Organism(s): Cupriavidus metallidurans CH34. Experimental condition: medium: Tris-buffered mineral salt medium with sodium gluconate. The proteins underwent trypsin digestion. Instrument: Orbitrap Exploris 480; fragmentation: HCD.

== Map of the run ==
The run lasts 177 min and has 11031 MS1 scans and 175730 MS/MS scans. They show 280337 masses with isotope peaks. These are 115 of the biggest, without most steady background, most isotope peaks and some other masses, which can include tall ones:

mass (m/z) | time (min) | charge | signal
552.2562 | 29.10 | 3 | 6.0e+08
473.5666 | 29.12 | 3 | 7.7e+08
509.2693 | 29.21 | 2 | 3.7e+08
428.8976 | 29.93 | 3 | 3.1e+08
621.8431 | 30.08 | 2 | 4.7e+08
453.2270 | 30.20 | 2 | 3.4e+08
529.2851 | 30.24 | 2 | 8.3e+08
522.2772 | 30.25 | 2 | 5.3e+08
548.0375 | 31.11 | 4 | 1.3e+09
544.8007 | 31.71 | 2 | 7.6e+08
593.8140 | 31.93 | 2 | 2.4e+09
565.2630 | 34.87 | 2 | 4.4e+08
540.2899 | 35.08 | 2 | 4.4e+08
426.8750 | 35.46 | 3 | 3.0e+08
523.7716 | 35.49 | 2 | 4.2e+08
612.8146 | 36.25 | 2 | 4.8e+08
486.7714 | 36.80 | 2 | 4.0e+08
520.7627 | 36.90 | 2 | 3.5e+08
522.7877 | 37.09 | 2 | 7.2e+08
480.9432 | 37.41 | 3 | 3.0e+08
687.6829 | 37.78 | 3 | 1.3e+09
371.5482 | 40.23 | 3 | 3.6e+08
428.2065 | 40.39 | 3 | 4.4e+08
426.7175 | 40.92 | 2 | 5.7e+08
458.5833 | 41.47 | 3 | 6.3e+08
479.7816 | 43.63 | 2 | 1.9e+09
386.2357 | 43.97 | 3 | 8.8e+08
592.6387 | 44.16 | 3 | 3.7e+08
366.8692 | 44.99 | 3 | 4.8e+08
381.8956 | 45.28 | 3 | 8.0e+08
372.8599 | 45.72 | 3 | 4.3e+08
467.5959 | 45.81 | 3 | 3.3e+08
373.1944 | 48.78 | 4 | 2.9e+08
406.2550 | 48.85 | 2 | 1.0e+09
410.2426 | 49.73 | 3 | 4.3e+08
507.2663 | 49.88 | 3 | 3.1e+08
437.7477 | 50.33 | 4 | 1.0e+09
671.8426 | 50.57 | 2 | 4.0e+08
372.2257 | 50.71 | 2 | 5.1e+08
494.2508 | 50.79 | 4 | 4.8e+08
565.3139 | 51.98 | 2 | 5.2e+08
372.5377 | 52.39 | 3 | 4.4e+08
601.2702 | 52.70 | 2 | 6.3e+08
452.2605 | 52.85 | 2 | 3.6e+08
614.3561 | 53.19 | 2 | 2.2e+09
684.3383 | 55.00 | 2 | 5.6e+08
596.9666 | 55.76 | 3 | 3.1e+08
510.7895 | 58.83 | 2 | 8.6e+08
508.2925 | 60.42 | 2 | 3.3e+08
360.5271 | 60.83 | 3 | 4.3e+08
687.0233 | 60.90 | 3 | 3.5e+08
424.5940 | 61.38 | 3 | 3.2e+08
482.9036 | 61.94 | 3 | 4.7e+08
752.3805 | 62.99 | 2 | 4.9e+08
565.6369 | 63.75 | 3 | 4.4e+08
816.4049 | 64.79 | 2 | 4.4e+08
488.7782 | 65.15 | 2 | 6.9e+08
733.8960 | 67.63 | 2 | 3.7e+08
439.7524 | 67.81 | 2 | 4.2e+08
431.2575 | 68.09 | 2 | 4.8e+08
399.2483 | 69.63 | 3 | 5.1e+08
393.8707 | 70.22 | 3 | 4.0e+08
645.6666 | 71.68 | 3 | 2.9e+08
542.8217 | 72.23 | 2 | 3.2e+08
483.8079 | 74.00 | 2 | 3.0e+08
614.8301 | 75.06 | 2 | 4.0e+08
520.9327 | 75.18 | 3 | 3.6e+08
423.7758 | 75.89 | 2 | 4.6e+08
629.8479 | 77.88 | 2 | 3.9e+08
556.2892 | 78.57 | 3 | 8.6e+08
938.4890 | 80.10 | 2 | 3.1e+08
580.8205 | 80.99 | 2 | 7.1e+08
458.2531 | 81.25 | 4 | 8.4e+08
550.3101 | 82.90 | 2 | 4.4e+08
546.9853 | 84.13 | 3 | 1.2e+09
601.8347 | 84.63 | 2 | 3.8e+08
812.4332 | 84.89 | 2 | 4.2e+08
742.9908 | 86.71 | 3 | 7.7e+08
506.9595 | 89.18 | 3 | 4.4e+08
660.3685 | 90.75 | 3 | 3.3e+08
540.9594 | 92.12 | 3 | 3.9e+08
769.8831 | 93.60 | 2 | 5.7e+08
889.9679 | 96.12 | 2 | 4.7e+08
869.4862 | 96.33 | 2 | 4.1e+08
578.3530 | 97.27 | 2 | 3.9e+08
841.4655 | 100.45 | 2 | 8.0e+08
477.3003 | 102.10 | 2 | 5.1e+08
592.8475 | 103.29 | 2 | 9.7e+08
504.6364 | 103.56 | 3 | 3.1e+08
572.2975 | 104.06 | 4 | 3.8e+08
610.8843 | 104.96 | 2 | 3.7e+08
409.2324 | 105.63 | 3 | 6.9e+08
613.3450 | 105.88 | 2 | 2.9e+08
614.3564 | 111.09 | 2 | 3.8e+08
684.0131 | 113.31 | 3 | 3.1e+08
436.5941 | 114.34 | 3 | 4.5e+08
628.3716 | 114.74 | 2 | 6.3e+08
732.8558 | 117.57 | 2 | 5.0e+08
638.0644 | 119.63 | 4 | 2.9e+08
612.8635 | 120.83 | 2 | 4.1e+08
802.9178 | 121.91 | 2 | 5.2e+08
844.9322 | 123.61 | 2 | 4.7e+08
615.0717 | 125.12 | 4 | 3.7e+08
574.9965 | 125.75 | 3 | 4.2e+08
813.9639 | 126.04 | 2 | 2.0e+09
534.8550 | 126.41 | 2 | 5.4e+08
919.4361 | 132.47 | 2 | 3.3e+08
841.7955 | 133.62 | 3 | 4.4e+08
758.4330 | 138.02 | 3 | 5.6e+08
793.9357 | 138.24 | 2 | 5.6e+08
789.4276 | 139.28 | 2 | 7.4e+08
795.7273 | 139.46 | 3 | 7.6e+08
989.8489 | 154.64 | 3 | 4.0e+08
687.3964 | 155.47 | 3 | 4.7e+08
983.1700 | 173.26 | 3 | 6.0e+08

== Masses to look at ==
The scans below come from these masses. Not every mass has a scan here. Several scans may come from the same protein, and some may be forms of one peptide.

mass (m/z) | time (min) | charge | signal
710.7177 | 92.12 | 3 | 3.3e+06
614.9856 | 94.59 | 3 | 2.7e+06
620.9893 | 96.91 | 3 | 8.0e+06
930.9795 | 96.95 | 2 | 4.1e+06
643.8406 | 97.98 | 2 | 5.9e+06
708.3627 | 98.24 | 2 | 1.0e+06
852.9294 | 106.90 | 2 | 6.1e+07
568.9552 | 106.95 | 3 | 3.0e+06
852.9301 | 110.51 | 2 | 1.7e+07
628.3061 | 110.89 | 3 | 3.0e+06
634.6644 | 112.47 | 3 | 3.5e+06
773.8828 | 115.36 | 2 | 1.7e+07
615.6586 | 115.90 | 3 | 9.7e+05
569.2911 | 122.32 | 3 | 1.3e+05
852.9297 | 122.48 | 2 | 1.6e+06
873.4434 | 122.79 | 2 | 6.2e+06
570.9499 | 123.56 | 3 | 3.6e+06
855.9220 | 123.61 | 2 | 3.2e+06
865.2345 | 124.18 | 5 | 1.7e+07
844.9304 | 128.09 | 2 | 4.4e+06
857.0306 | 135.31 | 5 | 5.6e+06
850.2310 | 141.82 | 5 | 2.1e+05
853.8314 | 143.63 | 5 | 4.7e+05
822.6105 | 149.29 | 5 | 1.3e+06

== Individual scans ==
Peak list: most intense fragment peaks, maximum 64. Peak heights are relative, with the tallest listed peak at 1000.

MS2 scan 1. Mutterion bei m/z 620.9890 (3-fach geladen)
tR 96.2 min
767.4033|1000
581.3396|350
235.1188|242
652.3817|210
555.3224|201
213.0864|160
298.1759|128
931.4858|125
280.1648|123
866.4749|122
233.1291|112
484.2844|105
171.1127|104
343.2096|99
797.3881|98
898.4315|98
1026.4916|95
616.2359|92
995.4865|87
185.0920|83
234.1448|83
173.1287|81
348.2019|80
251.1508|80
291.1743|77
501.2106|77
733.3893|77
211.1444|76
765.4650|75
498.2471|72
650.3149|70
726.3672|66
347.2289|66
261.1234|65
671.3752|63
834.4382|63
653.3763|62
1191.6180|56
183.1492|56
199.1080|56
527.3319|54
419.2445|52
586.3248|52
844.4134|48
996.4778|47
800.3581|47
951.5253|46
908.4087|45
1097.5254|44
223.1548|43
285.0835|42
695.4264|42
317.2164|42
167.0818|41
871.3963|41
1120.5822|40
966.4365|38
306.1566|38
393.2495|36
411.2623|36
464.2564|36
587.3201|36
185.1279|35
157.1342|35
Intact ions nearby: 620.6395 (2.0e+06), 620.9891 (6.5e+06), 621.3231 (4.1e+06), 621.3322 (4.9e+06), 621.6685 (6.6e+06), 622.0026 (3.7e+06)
Ranking: {"RVEGLPDVPTFGEM(+15.99)GLK": "confident, 99%"}
From: Extra-cytoplasmic Solute Receptor protein (bug, Q1LR19)
Fragment assignments: 280.1648 -> int(VPT-H2O), 298.1759 -> int(VPT), 317.2164 -> y3, 464.2564 -> y4, 498.2471 -> y9++, 527.3319 -> a5, 555.3224 -> b5, 650.3149 -> y6, 652.3817 -> b6, 733.3893 -> y7-CH4SO, 767.4033 -> b7, 797.3881 -> y7, 834.4382 -> y8-CH4SO, 844.4134 -> y16-NH3++, 866.4749 -> b8, 898.4315 -> y8, 931.4858 -> y9-CH4SO, 995.4865 -> y9

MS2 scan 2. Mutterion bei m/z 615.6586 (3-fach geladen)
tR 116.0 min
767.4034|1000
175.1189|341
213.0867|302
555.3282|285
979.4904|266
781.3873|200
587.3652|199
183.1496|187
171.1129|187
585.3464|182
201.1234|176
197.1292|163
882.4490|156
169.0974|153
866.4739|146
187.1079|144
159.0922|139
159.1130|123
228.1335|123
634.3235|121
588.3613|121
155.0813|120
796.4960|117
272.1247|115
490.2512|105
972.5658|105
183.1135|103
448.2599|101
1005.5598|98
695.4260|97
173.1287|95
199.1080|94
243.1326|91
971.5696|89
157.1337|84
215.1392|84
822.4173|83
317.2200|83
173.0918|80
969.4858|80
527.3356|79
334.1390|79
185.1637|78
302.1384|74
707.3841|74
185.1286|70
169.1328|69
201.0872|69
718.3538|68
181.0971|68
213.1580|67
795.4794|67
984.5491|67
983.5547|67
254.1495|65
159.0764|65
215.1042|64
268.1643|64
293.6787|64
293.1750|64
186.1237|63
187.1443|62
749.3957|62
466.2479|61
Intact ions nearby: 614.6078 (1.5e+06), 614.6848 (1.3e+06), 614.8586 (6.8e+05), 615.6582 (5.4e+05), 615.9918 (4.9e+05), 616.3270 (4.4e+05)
Relative to scan 1, this peptide measures about 15.99 Da lighter. Shared peaks include that scan's b5, b7, b8 and y3. Moved by the same mass: scan 1's y4 to 448.2599, y6 to 634.3235, y7 to 781.3873, y8 to 882.4490, y9 to 979.4904.
Ranking: {"RVEGLPDVPTFGEMGLK": "confident, 99%"}
From: Extra-cytoplasmic Solute Receptor protein (bug, Q1LR19)
Fragment assignments: 159.1130 -> y3++, 268.1643 -> int(GLP), 317.2200 -> y3, 334.1390 -> int(FGE), 448.2599 -> y4, 490.2512 -> y9++, 555.3282 -> b5, 634.3235 -> y6, 749.3957 -> b7-H2O, 767.4034 -> b7, 781.3873 -> y7, 866.4739 -> b8, 882.4490 -> y8, 979.4904 -> y9

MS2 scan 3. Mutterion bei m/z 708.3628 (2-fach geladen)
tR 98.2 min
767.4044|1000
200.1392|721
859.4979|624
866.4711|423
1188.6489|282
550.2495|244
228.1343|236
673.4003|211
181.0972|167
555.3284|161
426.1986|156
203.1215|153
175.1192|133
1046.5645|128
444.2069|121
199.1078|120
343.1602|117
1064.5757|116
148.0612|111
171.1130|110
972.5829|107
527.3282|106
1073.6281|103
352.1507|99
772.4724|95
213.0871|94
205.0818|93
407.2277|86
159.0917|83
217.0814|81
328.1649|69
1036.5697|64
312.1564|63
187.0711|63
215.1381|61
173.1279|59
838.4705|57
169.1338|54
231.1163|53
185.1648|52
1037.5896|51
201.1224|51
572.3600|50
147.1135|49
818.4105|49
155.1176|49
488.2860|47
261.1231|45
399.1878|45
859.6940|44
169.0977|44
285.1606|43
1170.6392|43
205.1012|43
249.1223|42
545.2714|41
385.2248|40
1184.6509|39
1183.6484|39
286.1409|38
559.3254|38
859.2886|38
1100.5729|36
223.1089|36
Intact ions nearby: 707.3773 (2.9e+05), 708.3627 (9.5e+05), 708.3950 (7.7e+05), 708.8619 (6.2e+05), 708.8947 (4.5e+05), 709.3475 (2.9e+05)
Against scan 2, this peptide measures about 429.24 Da lighter. The peaks in common include scan 2's b5, b7 and b8. Moved by the same mass: that scan's y6 to 205.0818 (y2 here), y7 to 352.1507 (y3 here), y9 to 550.2495 (y5 here).
Ranking: {"RVEGLPDVPTFGE": "confident, 99%"}
From: Extra-cytoplasmic Solute Receptor protein (bug, Q1LR19)
Fragment assignments: 148.0612 -> y1, 187.0711 -> y2-H2O, 205.0818 -> y2, 286.1409 -> int(VEG), 312.1564 -> int(PDV), 352.1507 -> y3, 385.2248 -> b3, 527.3282 -> a5, 550.2495 -> y5, 555.3284 -> b5, 767.4044 -> b7, 866.4711 -> b8, 1046.5645 -> b10-H2O, 1064.5757 -> b10

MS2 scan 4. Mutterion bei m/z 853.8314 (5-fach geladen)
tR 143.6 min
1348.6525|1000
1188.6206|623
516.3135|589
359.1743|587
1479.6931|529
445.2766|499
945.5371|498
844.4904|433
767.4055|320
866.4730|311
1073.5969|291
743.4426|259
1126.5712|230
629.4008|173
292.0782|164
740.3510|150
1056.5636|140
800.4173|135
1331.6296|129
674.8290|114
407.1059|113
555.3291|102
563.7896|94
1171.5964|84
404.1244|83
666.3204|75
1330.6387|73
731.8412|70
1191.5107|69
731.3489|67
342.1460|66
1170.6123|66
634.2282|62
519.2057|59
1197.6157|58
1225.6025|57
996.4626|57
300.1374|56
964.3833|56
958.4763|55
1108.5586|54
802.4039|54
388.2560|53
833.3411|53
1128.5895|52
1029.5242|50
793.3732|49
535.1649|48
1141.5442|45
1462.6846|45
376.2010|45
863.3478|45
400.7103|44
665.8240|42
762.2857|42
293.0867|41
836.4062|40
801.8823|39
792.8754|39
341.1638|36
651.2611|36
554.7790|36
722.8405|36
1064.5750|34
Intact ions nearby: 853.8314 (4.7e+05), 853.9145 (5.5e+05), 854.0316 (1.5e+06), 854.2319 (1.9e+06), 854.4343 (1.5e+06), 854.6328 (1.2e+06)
Compared with scan 2, this peptide measures about 2420.17 Da heavier. Recurring here: that scan's b5, b7 and b8.
Ranking: {"RVEGLPDVPTFGEMGLKEPNDPAWYGLVAPAGTPDDVINK": "probable, 90%"}
From: Extra-cytoplasmic Solute Receptor protein (bug, Q1LR19)
Fragment assignments: 400.7103 -> y7++, 554.7790 -> y11-H2O++, 555.3291 -> b5, 563.7896 -> y11++, 767.4055 -> b7, 793.3732 -> b15++, 800.4173 -> y7, 866.4730 -> b8, 958.4763 -> y9, 1029.5242 -> y10, 1064.5750 -> b10, 1108.5586 -> y11-H2O, 1126.5712 -> y11, 1141.5442 -> b21++, 1197.6157 -> y12, 1225.6025 -> b23++

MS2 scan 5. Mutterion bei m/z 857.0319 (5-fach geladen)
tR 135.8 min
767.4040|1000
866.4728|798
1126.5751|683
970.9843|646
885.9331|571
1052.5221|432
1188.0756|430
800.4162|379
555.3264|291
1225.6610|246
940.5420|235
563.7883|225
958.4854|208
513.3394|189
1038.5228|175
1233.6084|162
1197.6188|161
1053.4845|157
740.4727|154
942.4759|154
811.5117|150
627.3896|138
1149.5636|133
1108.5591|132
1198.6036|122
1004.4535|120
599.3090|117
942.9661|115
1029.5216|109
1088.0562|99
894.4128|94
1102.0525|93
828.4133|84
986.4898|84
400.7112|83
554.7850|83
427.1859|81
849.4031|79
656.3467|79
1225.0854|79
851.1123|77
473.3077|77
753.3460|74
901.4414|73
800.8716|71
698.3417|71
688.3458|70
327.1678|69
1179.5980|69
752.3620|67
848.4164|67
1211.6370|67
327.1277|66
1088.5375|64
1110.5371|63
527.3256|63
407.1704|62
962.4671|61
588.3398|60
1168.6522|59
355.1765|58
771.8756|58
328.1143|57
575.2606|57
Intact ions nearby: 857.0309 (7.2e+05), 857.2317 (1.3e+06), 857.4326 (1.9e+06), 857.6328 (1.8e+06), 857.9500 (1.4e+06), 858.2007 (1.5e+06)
Against scan 4, this peptide measures about 16.00 Da heavier. Recurring here: that scan's b8, y7, y7++, y9, y10, y11, y11++ and y12. Moved by the same mass, divided by the ion's charge: that scan's b21++ to 1149.5636, b23++ to 1233.6084.
Ranking: {"RVEGLPDVPTFGEM(+15.99)GLKEPNDPAWYGLVAPAGTPDDVINK": "probable, 90%"}
From: Extra-cytoplasmic Solute Receptor protein (bug, Q1LR19)
Fragment assignments: 327.1277 -> int(PND), 327.1678 -> int(PAGT), 328.1143 -> int(PDD), 355.1765 -> int(PAW), 400.7112 -> y7++, 407.1704 -> int(WYG), 427.1859 -> int(PDDV), 473.3077 -> y4, 554.7850 -> y11-H2O++, 555.3264 -> b5, 563.7883 -> y11++, 575.2606 -> int(PAWYG), 588.3398 -> y5, 599.3090 -> y12++, 688.3458 -> int(PAWYGL), 767.4040 -> b7, 800.4162 -> y7, 866.4728 -> b8, 958.4854 -> y9, 986.4898 -> b18++, 1029.5216 -> y10, 1052.5221 -> b29+++, 1108.5591 -> b31+++, 1126.5751 -> y11, 1149.5636 -> b21++, 1179.5980 -> y12-H2O, 1197.6188 -> y12, 1211.6370 -> b11, 1225.0854 -> b23-NH3++, 1233.6084 -> b23++

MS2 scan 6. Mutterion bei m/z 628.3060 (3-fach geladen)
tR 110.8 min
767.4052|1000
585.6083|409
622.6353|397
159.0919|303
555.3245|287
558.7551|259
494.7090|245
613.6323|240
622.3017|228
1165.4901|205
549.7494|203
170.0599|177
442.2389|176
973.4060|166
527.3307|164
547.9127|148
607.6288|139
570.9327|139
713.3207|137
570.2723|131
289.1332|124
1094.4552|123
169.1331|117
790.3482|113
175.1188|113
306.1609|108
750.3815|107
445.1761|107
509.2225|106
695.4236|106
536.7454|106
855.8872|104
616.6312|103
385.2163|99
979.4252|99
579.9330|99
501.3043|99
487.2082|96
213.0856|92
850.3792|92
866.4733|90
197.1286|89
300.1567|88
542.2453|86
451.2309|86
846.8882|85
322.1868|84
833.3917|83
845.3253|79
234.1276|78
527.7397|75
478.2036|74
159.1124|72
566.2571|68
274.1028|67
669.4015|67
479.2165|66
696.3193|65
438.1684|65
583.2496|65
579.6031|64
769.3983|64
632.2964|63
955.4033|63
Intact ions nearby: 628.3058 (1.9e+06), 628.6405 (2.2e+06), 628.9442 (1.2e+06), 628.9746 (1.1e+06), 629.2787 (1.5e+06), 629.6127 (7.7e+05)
Ranking: {"RVEGLPDVPTFGEMGLK with a calcium ion in place of two protons (+37.947 Da) (unlocalised)": "possible, 40%"}
From: Extra-cytoplasmic Solute Receptor protein (bug, Q1LR19), if the peptide is right
Fragment assignments: 159.1124 -> y3++, 300.1567 -> int(EGL), 385.2163 -> b3, 442.2389 -> b4, 509.2225 -> y9++, 527.3307 -> a5, 549.7494 -> y10-H2O++, 555.3245 -> b5, 558.7551 -> y10++, 622.3017 -> prec-H2O+++, 622.6353 -> prec-NH3+++, 750.3815 -> b7-NH3, 767.4052 -> b7, 866.4733 -> b8

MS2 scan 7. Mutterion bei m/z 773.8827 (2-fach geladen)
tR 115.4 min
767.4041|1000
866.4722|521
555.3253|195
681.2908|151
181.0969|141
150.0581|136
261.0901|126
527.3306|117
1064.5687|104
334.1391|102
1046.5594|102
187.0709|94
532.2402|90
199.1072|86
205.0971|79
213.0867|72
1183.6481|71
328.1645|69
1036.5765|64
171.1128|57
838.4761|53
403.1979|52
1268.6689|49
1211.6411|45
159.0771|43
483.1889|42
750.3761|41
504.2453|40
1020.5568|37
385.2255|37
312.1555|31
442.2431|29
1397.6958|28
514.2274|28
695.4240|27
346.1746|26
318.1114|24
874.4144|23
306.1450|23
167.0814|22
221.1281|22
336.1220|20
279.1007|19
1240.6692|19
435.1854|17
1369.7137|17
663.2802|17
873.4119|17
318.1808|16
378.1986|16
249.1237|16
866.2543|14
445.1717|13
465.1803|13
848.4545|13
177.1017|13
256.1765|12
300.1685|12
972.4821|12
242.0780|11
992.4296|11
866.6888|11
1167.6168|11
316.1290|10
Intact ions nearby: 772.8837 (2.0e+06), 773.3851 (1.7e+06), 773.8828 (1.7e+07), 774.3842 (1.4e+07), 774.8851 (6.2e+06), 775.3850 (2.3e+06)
Against scan 3, the neutral mass is about 131.04 Da heavier. Shared peaks include scan 3's b5, b7, b8 and b10. Moved by the same mass: that scan's y1 to 279.1007 (y2 here), y2 to 336.1220 (y3 here), y3 to 483.1889 (y4 here), y5 to 681.2908 (y6 here).
Ranking: {"RVEGLPDVPTFGEM": "confident, 99%"}
From: Extra-cytoplasmic Solute Receptor protein (bug, Q1LR19)
Fragment assignments: 150.0581 -> y1, 159.0771 -> int(EG-CO), 171.1128 -> int(GL), 177.1017 -> int(FG-CO), 181.0969 -> int(PT-H2O), 187.0709 -> int(EG), 199.1072 -> int(PT), 205.0971 -> int(FG), 213.0867 -> int(PD), 221.1281 -> int(TF-CO), 249.1237 -> int(TF), 256.1765 -> b2, 261.0901 -> y2-H2O, 279.1007 -> y2, 306.1450 -> int(TFG), 312.1555 -> int(PDV), 316.1290 -> int(FGE-H2O), 318.1114 -> y3-H2O, 328.1645 -> int(PTF-H2O), 334.1391 -> int(FGE), 336.1220 -> y3, 346.1746 -> int(PTF), 403.1979 -> int(PTFG), 435.1854 -> int(TFGE), 442.2431 -> b4, 465.1803 -> y4-H2O, 483.1889 -> y4, 527.3306 -> a5, 532.2402 -> int(PTFGE), 555.3253 -> b5, 663.2802 -> y6-H2O, 681.2908 -> y6, 750.3761 -> b7-NH3, 767.4041 -> b7, 838.4761 -> a8, 848.4545 -> b8-H2O, 866.4722 -> b8, 992.4296 -> y9, 1036.5765 -> a10, 1046.5594 -> b10-H2O, 1064.5687 -> b10, 1183.6481 -> a11, 1211.6411 -> b11, 1240.6692 -> a12, 1268.6689 -> b12, 1369.7137 -> a13, 1397.6958 -> b13

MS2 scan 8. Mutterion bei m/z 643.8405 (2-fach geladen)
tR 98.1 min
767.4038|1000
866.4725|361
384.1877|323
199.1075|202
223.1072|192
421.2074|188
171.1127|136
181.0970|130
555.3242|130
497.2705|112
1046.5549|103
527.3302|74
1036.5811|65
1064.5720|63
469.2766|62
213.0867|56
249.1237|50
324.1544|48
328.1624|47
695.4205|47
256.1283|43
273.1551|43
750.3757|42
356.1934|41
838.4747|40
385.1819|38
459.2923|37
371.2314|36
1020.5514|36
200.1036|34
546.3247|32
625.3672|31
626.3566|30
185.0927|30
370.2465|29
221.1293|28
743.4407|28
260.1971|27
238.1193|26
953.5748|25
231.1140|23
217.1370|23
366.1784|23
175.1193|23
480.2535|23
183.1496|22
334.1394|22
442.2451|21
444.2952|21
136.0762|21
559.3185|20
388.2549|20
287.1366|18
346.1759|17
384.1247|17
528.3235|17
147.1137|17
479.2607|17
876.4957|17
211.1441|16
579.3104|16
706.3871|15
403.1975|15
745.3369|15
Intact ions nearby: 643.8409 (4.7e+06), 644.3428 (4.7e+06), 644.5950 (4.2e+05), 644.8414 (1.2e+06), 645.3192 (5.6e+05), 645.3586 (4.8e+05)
Against scan 3, the neutral mass is about 129.04 Da lighter. The peaks in common include that scan's b5, b7, b8 and b10. Moved by the same mass: that scan's y3 to 223.1072 (y2 here), y5 to 421.2074 (y4 here).
Ranking: {"RVEGLPDVPTFG": "confident, 99%"}
From: Extra-cytoplasmic Solute Receptor protein (bug, Q1LR19)
Fragment assignments: 171.1127 -> int(GL), 181.0970 -> int(PT-H2O), 183.1496 -> int(LP-CO), 185.0927 -> int(PD-CO), 199.1075 -> int(PT), 211.1441 -> int(LP), 213.0867 -> int(PD), 221.1293 -> int(TF-CO), 223.1072 -> y2, 231.1140 -> int(TF-H2O), 249.1237 -> int(TF), 324.1544 -> y3, 328.1624 -> int(PTF-H2O), 346.1759 -> int(PTF), 403.1975 -> y4-H2O, 421.2074 -> y4, 442.2451 -> b4, 527.3302 -> a5, 555.3242 -> b5, 750.3757 -> b7-NH3, 767.4038 -> b7, 838.4747 -> a8, 866.4725 -> b8, 1036.5811 -> a10, 1046.5549 -> b10-H2O, 1064.5720 -> b10

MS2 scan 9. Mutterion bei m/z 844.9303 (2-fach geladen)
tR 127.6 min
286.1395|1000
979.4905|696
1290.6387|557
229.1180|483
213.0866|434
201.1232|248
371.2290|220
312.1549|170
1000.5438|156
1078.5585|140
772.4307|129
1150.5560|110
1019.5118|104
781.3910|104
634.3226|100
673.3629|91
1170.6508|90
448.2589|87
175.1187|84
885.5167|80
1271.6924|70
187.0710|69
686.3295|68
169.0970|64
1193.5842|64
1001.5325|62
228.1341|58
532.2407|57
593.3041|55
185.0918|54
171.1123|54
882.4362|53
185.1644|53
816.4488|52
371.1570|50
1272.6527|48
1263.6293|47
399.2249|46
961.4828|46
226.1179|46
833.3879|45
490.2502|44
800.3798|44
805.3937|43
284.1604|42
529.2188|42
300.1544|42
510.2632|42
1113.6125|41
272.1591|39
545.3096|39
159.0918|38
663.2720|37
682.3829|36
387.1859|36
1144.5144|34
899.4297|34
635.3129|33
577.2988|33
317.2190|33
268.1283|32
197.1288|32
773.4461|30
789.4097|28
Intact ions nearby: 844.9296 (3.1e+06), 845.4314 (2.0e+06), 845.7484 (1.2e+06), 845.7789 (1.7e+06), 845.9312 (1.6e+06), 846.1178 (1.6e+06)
Compared with scan 2, the neutral mass is about 156.11 Da lighter. Shared peaks include scan 2's y3, y4, y6, y7, y8, y9 and y9++. Shifted by that mass: that scan's b5 to 399.2249 (b4 here).
Ranking: {"VEGLPDVPTFGEMGLK": "confident, 99%"}
From: Extra-cytoplasmic Solute Receptor protein (bug, Q1LR19)
Fragment assignments: 171.1123 -> int(GL), 185.0918 -> int(PD-CO), 187.0710 -> int(EG), 197.1288 -> int(VP), 201.1232 -> a2, 213.0866 -> int(PD), 229.1180 -> b2, 268.1283 -> b3-H2O, 286.1395 -> b3, 300.1544 -> int(EGL), 312.1549 -> int(PDV), 317.2190 -> y3, 371.2290 -> a4, 399.2249 -> b4, 448.2589 -> y4, 490.2502 -> y9++, 532.2407 -> int(PTFGE), 577.2988 -> y5, 634.3226 -> y6, 781.3910 -> y7, 789.4097 -> b8-H2O, 882.4362 -> y8, 961.4828 -> y9-H2O, 979.4905 -> y9, 1078.5585 -> y10, 1193.5842 -> y11, 1290.6387 -> y12

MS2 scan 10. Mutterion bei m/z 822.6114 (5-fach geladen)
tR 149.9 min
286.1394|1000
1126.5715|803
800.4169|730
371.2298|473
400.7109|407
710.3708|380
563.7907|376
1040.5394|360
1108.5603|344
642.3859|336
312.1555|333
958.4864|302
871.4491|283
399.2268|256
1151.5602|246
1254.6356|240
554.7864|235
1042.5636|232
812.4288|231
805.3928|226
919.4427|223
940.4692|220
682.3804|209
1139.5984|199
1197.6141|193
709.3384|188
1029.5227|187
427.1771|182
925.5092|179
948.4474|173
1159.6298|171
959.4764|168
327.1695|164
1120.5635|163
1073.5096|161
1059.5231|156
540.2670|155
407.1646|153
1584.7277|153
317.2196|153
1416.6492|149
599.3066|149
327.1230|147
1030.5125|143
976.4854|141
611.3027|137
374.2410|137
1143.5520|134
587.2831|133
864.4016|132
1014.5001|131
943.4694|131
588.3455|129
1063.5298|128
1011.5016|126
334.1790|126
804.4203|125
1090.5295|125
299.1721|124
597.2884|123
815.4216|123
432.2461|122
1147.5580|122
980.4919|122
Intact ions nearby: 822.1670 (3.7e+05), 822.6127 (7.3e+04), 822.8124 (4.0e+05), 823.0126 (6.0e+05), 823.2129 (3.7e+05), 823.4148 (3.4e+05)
Relative to scan 4, this peptide measures about 156.10 Da lighter. The peaks in common include that scan's y7, y7++, y9, y10, y11, y11++ and y12. Shifted by that mass, divided by the ion's charge: scan 4's b5 to 399.2268 (b4 here), b7 to 611.3027 (b6 here), b8 to 710.3708 (b7 here), b23++ to 1147.5580 (b22++ here).
Ranking: {"VEGLPDVPTFGEMGLKEPNDPAWYGLVAPAGTPDDVINK": "probable, 90%"}
From: Extra-cytoplasmic Solute Receptor protein (bug, Q1LR19)
Fragment assignments: 286.1394 -> b3, 312.1555 -> int(PDV), 327.1695 -> int(PAGT), 334.1790 -> int(YGL), 371.2298 -> a4, 374.2410 -> y3, 399.2268 -> b4, 400.7109 -> y7++, 540.2670 -> int(PDDVI), 554.7864 -> y11-H2O++, 563.7907 -> y11++, 588.3455 -> y5, 599.3066 -> y12++, 611.3027 -> b6, 682.3804 -> a7, 710.3708 -> b7, 800.4169 -> y7, 815.4216 -> y16++, 940.4692 -> y9-H2O, 958.4864 -> y9, 1011.5016 -> y10-H2O, 1029.5227 -> y10, 1063.5298 -> b20++, 1108.5603 -> y11-H2O, 1126.5715 -> y11, 1147.5580 -> b22++, 1197.6141 -> y12

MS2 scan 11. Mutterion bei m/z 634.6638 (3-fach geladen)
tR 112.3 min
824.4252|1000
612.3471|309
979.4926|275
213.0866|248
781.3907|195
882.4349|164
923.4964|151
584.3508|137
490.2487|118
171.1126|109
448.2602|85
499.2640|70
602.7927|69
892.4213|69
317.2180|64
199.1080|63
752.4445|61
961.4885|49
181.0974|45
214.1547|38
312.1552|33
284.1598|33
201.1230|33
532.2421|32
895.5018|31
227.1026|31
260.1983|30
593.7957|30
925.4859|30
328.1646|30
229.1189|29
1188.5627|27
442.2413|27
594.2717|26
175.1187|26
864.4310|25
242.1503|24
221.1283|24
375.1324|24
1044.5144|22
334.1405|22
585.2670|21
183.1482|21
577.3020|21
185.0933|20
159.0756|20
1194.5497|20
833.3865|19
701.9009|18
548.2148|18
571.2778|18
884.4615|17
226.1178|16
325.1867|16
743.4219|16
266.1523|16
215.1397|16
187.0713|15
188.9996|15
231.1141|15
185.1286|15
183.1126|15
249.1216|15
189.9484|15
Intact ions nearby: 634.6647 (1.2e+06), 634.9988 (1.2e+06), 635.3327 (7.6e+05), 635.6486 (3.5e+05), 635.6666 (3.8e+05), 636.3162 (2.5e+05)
Compared with scan 2, the neutral mass is about 57.02 Da heavier. The peaks in common include scan 2's y3, y4, y7, y8, y9 and y9++. Moved by the same mass: that scan's b5 to 612.3471, b7 to 824.4252, b8 to 923.4964.
Ranking: {"(+57.02)-RVEGLPDVPTFGEMGLK": "likely, 65%"}
From: Extra-cytoplasmic Solute Receptor protein (bug, Q1LR19), if the peptide is right
Fragment assignments: 159.0756 -> int(EG-CO), 171.1126 -> int(GL), 181.0974 -> int(PT-H2O), 185.0933 -> int(PD-CO), 187.0713 -> int(EG), 199.1080 -> int(PT), 201.1230 -> int(VE-CO), 213.0866 -> int(PD), 221.1283 -> int(TF-CO), 229.1189 -> int(VE), 231.1141 -> int(TF-H2O), 249.1216 -> int(TF), 260.1983 -> y2, 312.1552 -> int(PDV), 317.2180 -> y3, 334.1405 -> int(FGE), 375.1324 -> int(GEMG), 442.2413 -> b3, 448.2602 -> y4, 490.2487 -> y9++, 499.2640 -> b4, 532.2421 -> int(PTFGE), 577.3020 -> y5, 584.3508 -> a5, 612.3471 -> b5, 781.3907 -> y7, 824.4252 -> b7, 864.4310 -> y8-H2O, 882.4349 -> y8, 895.5018 -> a8, 923.4964 -> b8, 961.4885 -> y9-H2O, 979.4926 -> y9

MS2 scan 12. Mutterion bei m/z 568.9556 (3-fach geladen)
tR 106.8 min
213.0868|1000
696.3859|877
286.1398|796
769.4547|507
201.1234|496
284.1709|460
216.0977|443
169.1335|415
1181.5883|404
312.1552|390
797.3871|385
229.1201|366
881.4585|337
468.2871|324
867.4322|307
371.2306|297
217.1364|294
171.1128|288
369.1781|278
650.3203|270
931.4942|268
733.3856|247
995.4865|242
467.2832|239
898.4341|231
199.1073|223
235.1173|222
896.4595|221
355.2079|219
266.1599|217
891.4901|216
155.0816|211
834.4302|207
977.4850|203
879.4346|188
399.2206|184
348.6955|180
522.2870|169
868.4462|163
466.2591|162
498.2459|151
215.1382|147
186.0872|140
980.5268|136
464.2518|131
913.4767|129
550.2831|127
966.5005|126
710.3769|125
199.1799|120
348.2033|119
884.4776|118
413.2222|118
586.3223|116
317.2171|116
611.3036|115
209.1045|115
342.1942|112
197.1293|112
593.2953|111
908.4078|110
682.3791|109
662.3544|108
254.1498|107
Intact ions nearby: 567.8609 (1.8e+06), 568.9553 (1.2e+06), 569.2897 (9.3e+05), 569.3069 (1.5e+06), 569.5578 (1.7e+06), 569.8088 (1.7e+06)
Against scan 9, this peptide measures about 16.00 Da heavier. Recurring here: scan 9's b2, b3, b4 and y3. Shifted by that mass: scan 9's y4 to 464.2518, y5 to 593.2953, y6 to 650.3203, y7 to 797.3871, y8 to 898.4341.
Ranking: {"VEGLPDVPTFGEM(+15.99)GLK": "confident, 99%"}
From: Extra-cytoplasmic Solute Receptor protein (bug, Q1LR19)
Fragment assignments: 201.1234 -> a2, 229.1201 -> b2, 286.1398 -> b3, 312.1552 -> int(PDV), 317.2171 -> y3, 371.2306 -> a4, 399.2206 -> b4, 464.2518 -> y4, 498.2459 -> y9++, 586.3223 -> y6-CH4SO, 593.2953 -> y5, 611.3036 -> b6, 650.3203 -> y6, 682.3791 -> a7, 710.3769 -> b7, 733.3856 -> y7-CH4SO, 797.3871 -> y7, 834.4302 -> y8-CH4SO, 898.4341 -> y8, 931.4942 -> y9-CH4SO, 977.4850 -> y9-H2O, 995.4865 -> y9
Likely interfering peptide: TNVPHIYAIGDIVGQPMLAHK, 4+, precursor 569.31. Ions: 216.0977 -> b2, 284.1709 -> y2, 355.2079 -> y3, 696.3859 -> y6, 896.4595 -> b8, 1181.5883 -> b11

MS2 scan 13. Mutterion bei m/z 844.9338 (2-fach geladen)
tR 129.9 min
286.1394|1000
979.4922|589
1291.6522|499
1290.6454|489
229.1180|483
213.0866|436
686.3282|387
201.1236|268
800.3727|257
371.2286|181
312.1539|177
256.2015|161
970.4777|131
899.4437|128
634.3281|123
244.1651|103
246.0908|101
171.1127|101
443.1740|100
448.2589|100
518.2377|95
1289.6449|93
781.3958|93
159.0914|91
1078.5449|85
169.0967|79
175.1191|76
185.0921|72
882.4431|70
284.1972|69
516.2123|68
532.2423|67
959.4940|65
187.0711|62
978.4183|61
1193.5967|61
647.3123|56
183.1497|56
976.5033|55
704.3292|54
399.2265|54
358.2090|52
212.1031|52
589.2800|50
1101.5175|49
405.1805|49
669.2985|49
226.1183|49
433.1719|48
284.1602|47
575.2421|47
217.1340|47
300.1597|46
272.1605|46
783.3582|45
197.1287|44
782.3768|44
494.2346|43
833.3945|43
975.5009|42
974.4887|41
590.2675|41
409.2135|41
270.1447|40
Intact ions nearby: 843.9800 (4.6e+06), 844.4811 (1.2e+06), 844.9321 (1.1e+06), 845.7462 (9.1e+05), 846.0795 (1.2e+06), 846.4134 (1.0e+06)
The same precursor as scan 9, but 2 min later. Shared peaks include that scan's y4, y6, y7, y8, y9, y10, y11 and y12.
Ranking: {"VEGLPDVPTFGEMGLK": "confident, 99%"}
From: Extra-cytoplasmic Solute Receptor protein (bug, Q1LR19)
Fragment assignments: 171.1127 -> int(GL), 185.0921 -> int(PD-CO), 187.0711 -> int(EG), 197.1287 -> int(VP), 201.1236 -> a2, 213.0866 -> int(PD), 229.1180 -> b2, 286.1394 -> b3, 312.1539 -> int(PDV), 371.2286 -> a4, 399.2265 -> b4, 448.2589 -> y4, 532.2423 -> int(PTFGE), 634.3281 -> y6, 781.3958 -> y7, 882.4431 -> y8, 979.4922 -> y9, 1078.5449 -> y10, 1193.5967 -> y11, 1290.6454 -> y12, 1291.6522 -> y12 13C
Likely interfering peptide: AAPDGYTIGISTVSTMAVNPAC(+57.02)NPK, 3+, precursor 845.75. Ions: 244.1651 -> y2, 358.2090 -> y3, 518.2377 -> y4, 589.2800 -> y5, 686.3282 -> y6, 800.3727 -> y7, 899.4437 -> y8, 959.4940 -> b10, 970.4777 -> y9, 1101.5175 -> y10

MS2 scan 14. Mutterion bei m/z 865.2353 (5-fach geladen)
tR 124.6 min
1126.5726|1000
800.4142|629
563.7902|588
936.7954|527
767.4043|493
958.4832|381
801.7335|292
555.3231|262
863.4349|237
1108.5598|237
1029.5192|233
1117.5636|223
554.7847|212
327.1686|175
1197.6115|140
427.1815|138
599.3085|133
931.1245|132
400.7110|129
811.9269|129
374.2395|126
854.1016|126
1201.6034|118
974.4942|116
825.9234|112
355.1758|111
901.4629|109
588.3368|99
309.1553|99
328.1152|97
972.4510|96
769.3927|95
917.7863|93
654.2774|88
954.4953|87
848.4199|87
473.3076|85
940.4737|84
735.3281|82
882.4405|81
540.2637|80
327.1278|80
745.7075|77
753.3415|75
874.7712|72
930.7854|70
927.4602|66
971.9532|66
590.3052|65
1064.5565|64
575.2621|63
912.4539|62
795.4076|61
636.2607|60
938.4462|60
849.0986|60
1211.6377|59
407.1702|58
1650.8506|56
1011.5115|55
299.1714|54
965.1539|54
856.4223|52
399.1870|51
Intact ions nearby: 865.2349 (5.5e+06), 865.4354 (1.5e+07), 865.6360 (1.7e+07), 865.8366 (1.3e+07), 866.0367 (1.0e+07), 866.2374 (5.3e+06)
Ranking: none found

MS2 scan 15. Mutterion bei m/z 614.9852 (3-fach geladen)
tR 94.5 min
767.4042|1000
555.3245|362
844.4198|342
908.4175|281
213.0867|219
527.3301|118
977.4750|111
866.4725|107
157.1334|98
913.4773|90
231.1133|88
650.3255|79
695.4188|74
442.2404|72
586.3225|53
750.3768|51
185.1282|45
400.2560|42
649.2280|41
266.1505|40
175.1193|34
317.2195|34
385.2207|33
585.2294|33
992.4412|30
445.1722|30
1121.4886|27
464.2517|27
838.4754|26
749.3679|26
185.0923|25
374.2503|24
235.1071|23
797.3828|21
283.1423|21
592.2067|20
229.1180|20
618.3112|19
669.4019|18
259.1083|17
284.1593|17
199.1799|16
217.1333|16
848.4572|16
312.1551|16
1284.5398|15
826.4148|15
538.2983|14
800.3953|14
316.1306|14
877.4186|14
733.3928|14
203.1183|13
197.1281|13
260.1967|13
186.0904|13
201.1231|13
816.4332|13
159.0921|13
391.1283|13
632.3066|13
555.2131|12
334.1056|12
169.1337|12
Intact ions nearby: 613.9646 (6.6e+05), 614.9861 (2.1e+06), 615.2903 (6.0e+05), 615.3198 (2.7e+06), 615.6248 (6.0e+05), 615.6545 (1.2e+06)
Relative to scan 1, the neutral mass is about 18.01 Da lighter. The peaks in common include that scan's b5, b7, b8, y3, y4 and y7. Moved by the same mass: that scan's y9 to 977.4750.
Ranking: {"RVEGLPDVPT(-18.01)FGEM(+15.99)GLK": "probable, 85%"}
From: Extra-cytoplasmic Solute Receptor protein (bug, Q1LR19)
Fragment assignments: 169.1337 -> int(VP-CO), 185.0923 -> int(PD-CO), 197.1281 -> int(VP), 201.1231 -> int(VE-CO), 203.1183 -> int(T(-18.01)F-CO), 213.0867 -> int(PD), 229.1180 -> int(VE), 231.1133 -> int(T(-18.01)F), 260.1967 -> y2, 312.1551 -> int(PDV), 317.2195 -> y3, 334.1056 -> int(GEM(+15.99)), 385.2207 -> b3, 391.1283 -> int(GEM(+15.99)G), 400.2560 -> y4-CH4SO, 442.2404 -> b4, 464.2517 -> y4, 527.3301 -> a5, 538.2983 -> b5-NH3, 555.3245 -> b5, 586.3225 -> y6-CH4SO, 632.3066 -> y6-H2O, 733.3928 -> y7-CH4SO, 750.3768 -> b7-NH3, 767.4042 -> b7, 797.3828 -> y7, 838.4754 -> a8, 848.4572 -> b8-H2O, 866.4725 -> b8, 913.4773 -> y9-CH4SO, 977.4750 -> y9

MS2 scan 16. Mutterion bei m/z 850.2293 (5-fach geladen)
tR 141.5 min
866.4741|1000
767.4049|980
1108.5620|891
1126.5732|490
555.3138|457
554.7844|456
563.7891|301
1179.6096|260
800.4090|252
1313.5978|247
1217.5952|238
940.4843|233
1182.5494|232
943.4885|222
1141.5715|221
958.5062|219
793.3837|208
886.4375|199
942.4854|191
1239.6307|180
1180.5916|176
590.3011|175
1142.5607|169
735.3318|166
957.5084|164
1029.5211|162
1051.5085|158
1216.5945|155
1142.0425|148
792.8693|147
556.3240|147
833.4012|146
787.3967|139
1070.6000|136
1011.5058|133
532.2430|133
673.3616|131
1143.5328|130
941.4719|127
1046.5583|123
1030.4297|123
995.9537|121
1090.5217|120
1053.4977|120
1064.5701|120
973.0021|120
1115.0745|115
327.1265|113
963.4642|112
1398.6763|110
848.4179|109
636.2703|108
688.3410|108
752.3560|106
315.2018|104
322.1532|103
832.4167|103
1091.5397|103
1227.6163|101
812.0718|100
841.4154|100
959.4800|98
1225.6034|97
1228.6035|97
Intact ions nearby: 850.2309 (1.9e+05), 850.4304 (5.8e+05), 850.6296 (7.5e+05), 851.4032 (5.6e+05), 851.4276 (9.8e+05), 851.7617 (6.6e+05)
Ranking: no peptide assigned

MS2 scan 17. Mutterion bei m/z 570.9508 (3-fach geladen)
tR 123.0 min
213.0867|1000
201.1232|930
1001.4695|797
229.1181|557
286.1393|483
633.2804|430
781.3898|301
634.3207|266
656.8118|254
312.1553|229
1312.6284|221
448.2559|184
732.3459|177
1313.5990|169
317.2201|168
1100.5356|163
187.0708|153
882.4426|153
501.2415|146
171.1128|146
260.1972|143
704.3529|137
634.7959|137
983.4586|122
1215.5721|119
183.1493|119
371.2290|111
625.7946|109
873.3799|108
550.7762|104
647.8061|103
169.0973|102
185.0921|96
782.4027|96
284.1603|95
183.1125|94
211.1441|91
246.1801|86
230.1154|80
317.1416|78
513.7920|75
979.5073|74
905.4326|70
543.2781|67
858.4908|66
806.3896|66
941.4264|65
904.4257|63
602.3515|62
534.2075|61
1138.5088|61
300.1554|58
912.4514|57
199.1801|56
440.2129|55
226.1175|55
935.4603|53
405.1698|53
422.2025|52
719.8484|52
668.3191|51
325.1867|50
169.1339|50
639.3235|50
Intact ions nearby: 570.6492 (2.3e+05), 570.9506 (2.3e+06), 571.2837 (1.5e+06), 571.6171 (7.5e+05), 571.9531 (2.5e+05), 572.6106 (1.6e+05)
Relative to scan 13, the neutral mass is about 21.98 Da heavier. The peaks in common include that scan's b2, b3, y4, y6, y7, y8 and y9. Moved by the same mass: scan 13's y11 to 1215.5721, y12 to 1312.6284.
Ranking: {"VEGLPDVPTFGEMGLK and a sodium ion in place of a proton (+21.982 Da), position not fixed by the fragments": "probable, 90%"}
From: Extra-cytoplasmic Solute Receptor protein (bug, Q1LR19)
Fragment assignments: 171.1128 -> int(GL), 183.1493 -> int(LP-CO), 187.0708 -> int(EG), 201.1232 -> a2, 211.1441 -> int(LP), 229.1181 -> b2, 260.1972 -> y2, 286.1393 -> b3, 300.1554 -> int(EGL), 317.2201 -> y3, 448.2559 -> y4, 633.2804 -> b6, 634.3207 -> y6, 647.8061 -> y12-H2O++, 656.8118 -> y12++, 704.3529 -> y13-H2O++, 732.3459 -> b7, 781.3898 -> y7, 806.3896 -> y15++, 882.4426 -> y8, 912.4514 -> b9-H2O, 979.5073 -> y9, 1215.5721 -> y11, 1312.6284 -> y12

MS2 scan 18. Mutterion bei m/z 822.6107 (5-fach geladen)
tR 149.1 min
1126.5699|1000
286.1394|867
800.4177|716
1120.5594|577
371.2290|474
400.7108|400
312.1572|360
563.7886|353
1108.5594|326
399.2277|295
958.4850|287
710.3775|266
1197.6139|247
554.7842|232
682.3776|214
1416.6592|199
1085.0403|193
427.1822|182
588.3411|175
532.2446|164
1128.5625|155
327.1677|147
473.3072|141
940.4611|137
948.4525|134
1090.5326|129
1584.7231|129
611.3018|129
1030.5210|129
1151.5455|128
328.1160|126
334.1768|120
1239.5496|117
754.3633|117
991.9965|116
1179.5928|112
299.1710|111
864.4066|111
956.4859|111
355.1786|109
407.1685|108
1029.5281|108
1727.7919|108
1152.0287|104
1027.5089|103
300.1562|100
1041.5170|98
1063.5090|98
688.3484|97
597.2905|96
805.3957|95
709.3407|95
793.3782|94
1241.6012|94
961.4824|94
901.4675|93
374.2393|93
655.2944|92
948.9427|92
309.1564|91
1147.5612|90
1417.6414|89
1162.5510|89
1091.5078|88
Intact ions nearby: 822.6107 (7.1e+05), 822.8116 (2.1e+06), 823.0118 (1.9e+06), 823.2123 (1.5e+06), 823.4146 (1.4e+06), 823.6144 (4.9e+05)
The same precursor as scan 10. The peaks in common include scan 10's y5, y7, y7++, y9, y10, y11, y11++ and y12.
Ranking: {"VEGLPDVPTFGEMGLKEPNDPAWYGLVAPAGTPDDVINK": "probable, 90%"}
From: Extra-cytoplasmic Solute Receptor protein (bug, Q1LR19)
Fragment assignments: 286.1394 -> b3, 300.1562 -> int(EGL), 312.1572 -> int(PDV), 327.1677 -> int(PAGT), 328.1160 -> int(PDD), 334.1768 -> int(YGL), 355.1786 -> int(PAW), 371.2290 -> a4, 374.2393 -> y3, 399.2277 -> b4, 400.7108 -> y7++, 407.1685 -> int(WYG), 427.1822 -> int(PDDV), 473.3072 -> y4, 554.7842 -> y11-H2O++, 563.7886 -> y11++, 588.3411 -> y5, 611.3018 -> b6, 682.3776 -> a7, 688.3484 -> int(PAWYGL), 710.3775 -> b7, 800.4177 -> y7, 901.4675 -> y8, 940.4611 -> y9-H2O, 958.4850 -> y9, 1029.5281 -> y10, 1041.5170 -> y20-NH3++, 1063.5090 -> b20++, 1108.5594 -> y11-H2O, 1126.5699 -> y11, 1147.5612 -> b22++, 1179.5928 -> y12-H2O, 1197.6139 -> y12, 1241.6012 -> b12

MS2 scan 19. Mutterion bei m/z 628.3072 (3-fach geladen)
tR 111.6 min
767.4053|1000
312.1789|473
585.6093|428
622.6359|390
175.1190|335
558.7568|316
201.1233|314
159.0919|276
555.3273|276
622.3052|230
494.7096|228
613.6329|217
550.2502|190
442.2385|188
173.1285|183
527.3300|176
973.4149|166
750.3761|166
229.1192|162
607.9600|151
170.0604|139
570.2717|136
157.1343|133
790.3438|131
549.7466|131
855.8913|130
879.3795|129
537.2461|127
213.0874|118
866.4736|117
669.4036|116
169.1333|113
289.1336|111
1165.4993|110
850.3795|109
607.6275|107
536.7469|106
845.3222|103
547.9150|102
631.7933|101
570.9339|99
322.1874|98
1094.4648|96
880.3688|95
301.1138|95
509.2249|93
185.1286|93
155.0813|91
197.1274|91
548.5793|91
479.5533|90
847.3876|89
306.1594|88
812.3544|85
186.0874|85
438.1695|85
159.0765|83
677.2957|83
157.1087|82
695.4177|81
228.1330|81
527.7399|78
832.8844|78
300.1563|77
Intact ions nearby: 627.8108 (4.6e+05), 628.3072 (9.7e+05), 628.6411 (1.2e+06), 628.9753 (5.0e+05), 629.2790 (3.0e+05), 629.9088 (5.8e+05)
Ranking: {"RVEGLPDVPTFGEMGLK, carrying a calcium ion in place of two protons (+37.947 Da) at an undetermined site": "possible, 40%"}
From: Extra-cytoplasmic Solute Receptor protein (bug, Q1LR19), if the peptide is right
Fragment assignments: 300.1563 -> int(EGL), 442.2385 -> b4, 509.2249 -> y9++, 527.3300 -> a5, 549.7466 -> y10-H2O++, 550.2502 -> y10-NH3++, 555.3273 -> b5, 558.7568 -> y10++, 622.3052 -> prec-H2O+++, 622.6359 -> prec-NH3+++, 750.3761 -> b7-NH3, 767.4053 -> b7, 812.3544 -> b15++, 866.4736 -> b8

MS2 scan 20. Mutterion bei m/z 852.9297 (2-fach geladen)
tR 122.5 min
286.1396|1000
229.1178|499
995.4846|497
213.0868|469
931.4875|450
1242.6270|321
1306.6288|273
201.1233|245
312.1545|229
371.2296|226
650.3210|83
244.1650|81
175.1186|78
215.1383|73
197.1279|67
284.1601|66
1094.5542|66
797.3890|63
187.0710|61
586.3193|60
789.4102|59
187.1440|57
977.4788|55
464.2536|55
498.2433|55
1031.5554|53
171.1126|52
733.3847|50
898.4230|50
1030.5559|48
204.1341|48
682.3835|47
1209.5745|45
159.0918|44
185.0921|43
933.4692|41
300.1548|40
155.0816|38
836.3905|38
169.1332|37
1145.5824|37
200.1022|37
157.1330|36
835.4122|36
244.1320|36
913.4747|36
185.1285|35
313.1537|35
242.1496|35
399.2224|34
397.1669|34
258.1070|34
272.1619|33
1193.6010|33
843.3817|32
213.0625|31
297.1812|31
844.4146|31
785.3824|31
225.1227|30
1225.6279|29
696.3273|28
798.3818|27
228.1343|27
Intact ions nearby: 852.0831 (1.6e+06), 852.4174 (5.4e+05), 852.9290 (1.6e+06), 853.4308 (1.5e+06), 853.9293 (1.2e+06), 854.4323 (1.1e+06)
The same neutral mass as scan 12, in a different charge state, but 16 min later. Shared peaks include that scan's b3, b4, y4, y6, y7, y8, y9 and y9++.
Ranking: {"VEGLPDVPTFGEM(+15.99)GLK": "confident, 99%"}
From: Extra-cytoplasmic Solute Receptor protein (bug, Q1LR19)
Fragment assignments: 169.1332 -> int(VP-CO), 171.1126 -> int(GL), 185.0921 -> int(PD-CO), 187.0710 -> int(EG), 197.1279 -> int(VP), 201.1233 -> a2, 213.0868 -> int(PD), 229.1178 -> b2, 286.1396 -> b3, 300.1548 -> int(EGL), 312.1545 -> int(PDV), 371.2296 -> a4, 399.2224 -> b4, 464.2536 -> y4, 498.2433 -> y9++, 586.3193 -> y6-CH4SO, 650.3210 -> y6, 733.3847 -> y7-CH4SO, 789.4102 -> b8-H2O, 797.3890 -> y7, 844.4146 -> prec-NH3++, 898.4230 -> y8, 931.4875 -> y9-CH4SO, 977.4788 -> y9-H2O, 995.4846 -> y9, 1030.5559 -> y10-CH4SO, 1031.5554 -> y10-CH4SO 13C, 1094.5542 -> y10, 1145.5824 -> y11-CH4SO, 1209.5745 -> y11, 1242.6270 -> y12-CH4SO, 1306.6288 -> y12

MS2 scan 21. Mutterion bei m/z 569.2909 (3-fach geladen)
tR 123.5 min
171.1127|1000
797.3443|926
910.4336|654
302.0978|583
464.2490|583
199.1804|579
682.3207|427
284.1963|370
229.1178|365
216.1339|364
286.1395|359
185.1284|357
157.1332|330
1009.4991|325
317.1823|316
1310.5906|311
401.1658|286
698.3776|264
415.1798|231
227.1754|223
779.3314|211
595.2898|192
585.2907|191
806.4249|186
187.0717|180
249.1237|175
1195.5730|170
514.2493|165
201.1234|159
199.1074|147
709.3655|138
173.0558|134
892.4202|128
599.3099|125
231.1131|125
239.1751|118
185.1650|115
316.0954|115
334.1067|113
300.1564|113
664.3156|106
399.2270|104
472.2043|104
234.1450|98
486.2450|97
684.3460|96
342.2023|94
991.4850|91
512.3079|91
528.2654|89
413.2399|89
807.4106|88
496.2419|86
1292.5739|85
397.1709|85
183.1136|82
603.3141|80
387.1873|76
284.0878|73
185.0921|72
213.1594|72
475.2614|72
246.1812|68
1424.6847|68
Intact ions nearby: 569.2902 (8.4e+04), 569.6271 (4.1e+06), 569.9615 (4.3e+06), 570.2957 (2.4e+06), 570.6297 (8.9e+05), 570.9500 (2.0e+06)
Ranking: no reliable match

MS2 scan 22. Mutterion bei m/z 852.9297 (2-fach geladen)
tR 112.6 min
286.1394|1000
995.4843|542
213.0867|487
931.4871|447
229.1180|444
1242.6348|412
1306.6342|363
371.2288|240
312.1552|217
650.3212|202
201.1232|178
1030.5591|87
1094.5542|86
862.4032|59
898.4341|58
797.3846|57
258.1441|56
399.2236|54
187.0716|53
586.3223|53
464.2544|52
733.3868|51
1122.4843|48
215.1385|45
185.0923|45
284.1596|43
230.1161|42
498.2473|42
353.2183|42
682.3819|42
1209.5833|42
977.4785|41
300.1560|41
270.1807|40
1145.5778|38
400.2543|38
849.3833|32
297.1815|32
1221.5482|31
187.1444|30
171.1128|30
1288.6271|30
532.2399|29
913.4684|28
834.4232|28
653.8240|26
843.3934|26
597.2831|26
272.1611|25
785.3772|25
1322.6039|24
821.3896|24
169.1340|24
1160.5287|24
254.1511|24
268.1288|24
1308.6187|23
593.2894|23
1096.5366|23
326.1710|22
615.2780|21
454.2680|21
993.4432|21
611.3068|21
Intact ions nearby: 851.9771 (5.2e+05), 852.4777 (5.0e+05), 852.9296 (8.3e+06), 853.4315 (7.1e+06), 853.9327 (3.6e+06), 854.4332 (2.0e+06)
The same precursor as scan 20, but 10 min earlier. The peaks in common include scan 20's y6, y7, y8, y9, y9++, y10, y11 and y12.
Ranking: {"VEGLPDVPTFGEM(+15.99)GLK": "confident, 99%"}
From: Extra-cytoplasmic Solute Receptor protein (bug, Q1LR19)
Fragment assignments: 171.1128 -> int(GL), 185.0923 -> int(PD-CO), 187.0716 -> int(EG), 201.1232 -> a2, 213.0867 -> int(PD), 229.1180 -> b2, 258.1441 -> a3, 268.1288 -> b3-H2O, 286.1394 -> b3, 300.1560 -> int(EGL), 312.1552 -> int(PDV), 326.1710 -> int(LPD), 371.2288 -> a4, 399.2236 -> b4, 400.2543 -> y4-CH4SO, 464.2544 -> y4, 498.2473 -> y9++, 532.2399 -> int(PTFGE), 586.3223 -> y6-CH4SO, 593.2894 -> y5, 611.3068 -> b6, 650.3212 -> y6, 653.8240 -> y12++, 733.3868 -> y7-CH4SO, 797.3846 -> y7, 898.4341 -> y8, 931.4871 -> y9-CH4SO, 977.4785 -> y9-H2O, 995.4843 -> y9, 1030.5591 -> y10-CH4SO, 1094.5542 -> y10, 1145.5778 -> y11-CH4SO, 1209.5833 -> y11, 1242.6348 -> y12-CH4SO, 1288.6271 -> y12-H2O, 1306.6342 -> y12

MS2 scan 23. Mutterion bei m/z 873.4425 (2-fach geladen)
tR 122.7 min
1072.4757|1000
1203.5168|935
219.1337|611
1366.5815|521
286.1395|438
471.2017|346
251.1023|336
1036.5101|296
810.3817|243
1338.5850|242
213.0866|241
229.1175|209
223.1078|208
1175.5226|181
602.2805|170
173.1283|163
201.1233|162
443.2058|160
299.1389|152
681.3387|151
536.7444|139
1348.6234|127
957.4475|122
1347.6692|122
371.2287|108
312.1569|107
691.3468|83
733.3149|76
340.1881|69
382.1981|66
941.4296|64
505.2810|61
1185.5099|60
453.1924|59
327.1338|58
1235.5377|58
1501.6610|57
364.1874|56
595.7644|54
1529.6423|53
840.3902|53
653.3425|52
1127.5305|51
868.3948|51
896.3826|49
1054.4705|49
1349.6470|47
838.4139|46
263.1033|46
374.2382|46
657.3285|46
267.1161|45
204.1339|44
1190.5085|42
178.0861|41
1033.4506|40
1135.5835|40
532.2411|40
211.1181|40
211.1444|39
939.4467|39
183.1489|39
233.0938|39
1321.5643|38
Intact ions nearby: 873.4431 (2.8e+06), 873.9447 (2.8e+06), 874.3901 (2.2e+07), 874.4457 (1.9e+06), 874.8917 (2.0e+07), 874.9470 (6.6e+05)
Ranking: no reliable match

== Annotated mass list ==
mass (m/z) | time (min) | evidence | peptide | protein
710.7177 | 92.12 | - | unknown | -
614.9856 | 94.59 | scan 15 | RVEGLPDVPT(-18.01)FGEM(+15.99)GLK | bug
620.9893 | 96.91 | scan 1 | RVEGLPDVPTFGEM(+15.99)GLK | bug
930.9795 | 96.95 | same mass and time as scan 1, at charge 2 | RVEGLPDVPTFGEM(+15.99)GLK | bug
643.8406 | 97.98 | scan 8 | RVEGLPDVPTFG | bug
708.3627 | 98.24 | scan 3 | RVEGLPDVPTFGE | bug
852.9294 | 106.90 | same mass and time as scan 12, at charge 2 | VEGLPDVPTFGEM(+15.99)GLK | bug
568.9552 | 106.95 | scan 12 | VEGLPDVPTFGEM(+15.99)GLK | bug
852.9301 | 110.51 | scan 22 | VEGLPDVPTFGEM(+15.99)GLK | bug
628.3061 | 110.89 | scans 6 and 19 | RVEGLPDVPTFGEMGLK plus a calcium ion in place of two protons (+37.947 Da), site not determined (only a guess) | bug, if the peptide is right
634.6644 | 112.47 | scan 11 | (+57.02)-RVEGLPDVPTFGEMGLK (uncertain) | bug, if the peptide is right
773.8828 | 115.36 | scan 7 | RVEGLPDVPTFGEM | bug
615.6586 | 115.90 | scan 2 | RVEGLPDVPTFGEMGLK | bug
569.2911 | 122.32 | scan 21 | unknown | -
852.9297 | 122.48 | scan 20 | VEGLPDVPTFGEM(+15.99)GLK | bug
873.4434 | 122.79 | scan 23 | unknown | -
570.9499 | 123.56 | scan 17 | VEGLPDVPTFGEMGLK plus a sodium ion in place of a proton (+21.982 Da), site not determined | bug
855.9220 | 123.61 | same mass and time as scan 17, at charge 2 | VEGLPDVPTFGEMGLK + a sodium ion in place of a proton (+21.982 Da) (site open) | bug
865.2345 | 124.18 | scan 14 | unknown | -
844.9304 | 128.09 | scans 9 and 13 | VEGLPDVPTFGEMGLK | bug
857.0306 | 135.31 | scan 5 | RVEGLPDVPTFGEM(+15.99)GLKEPNDPAWYGLVAPAGTPDDVINK | bug
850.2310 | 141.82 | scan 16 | unknown | -
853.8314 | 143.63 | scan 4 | RVEGLPDVPTFGEMGLKEPNDPAWYGLVAPAGTPDDVINK | bug
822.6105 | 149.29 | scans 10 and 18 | VEGLPDVPTFGEMGLKEPNDPAWYGLVAPAGTPDDVINK | bug

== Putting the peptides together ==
- Scans 1, 2, 3, 4, 5, 7, 8, 9, 10, 12, 13, 15, 17, 18, 20 and 22: 7 peptides of Extra-cytoplasmic Solute Receptor protein (bug, Q1LR19). These scans cover residues 230-269 of its 326 residues. Scans 6, 11 and 19 may belong here too.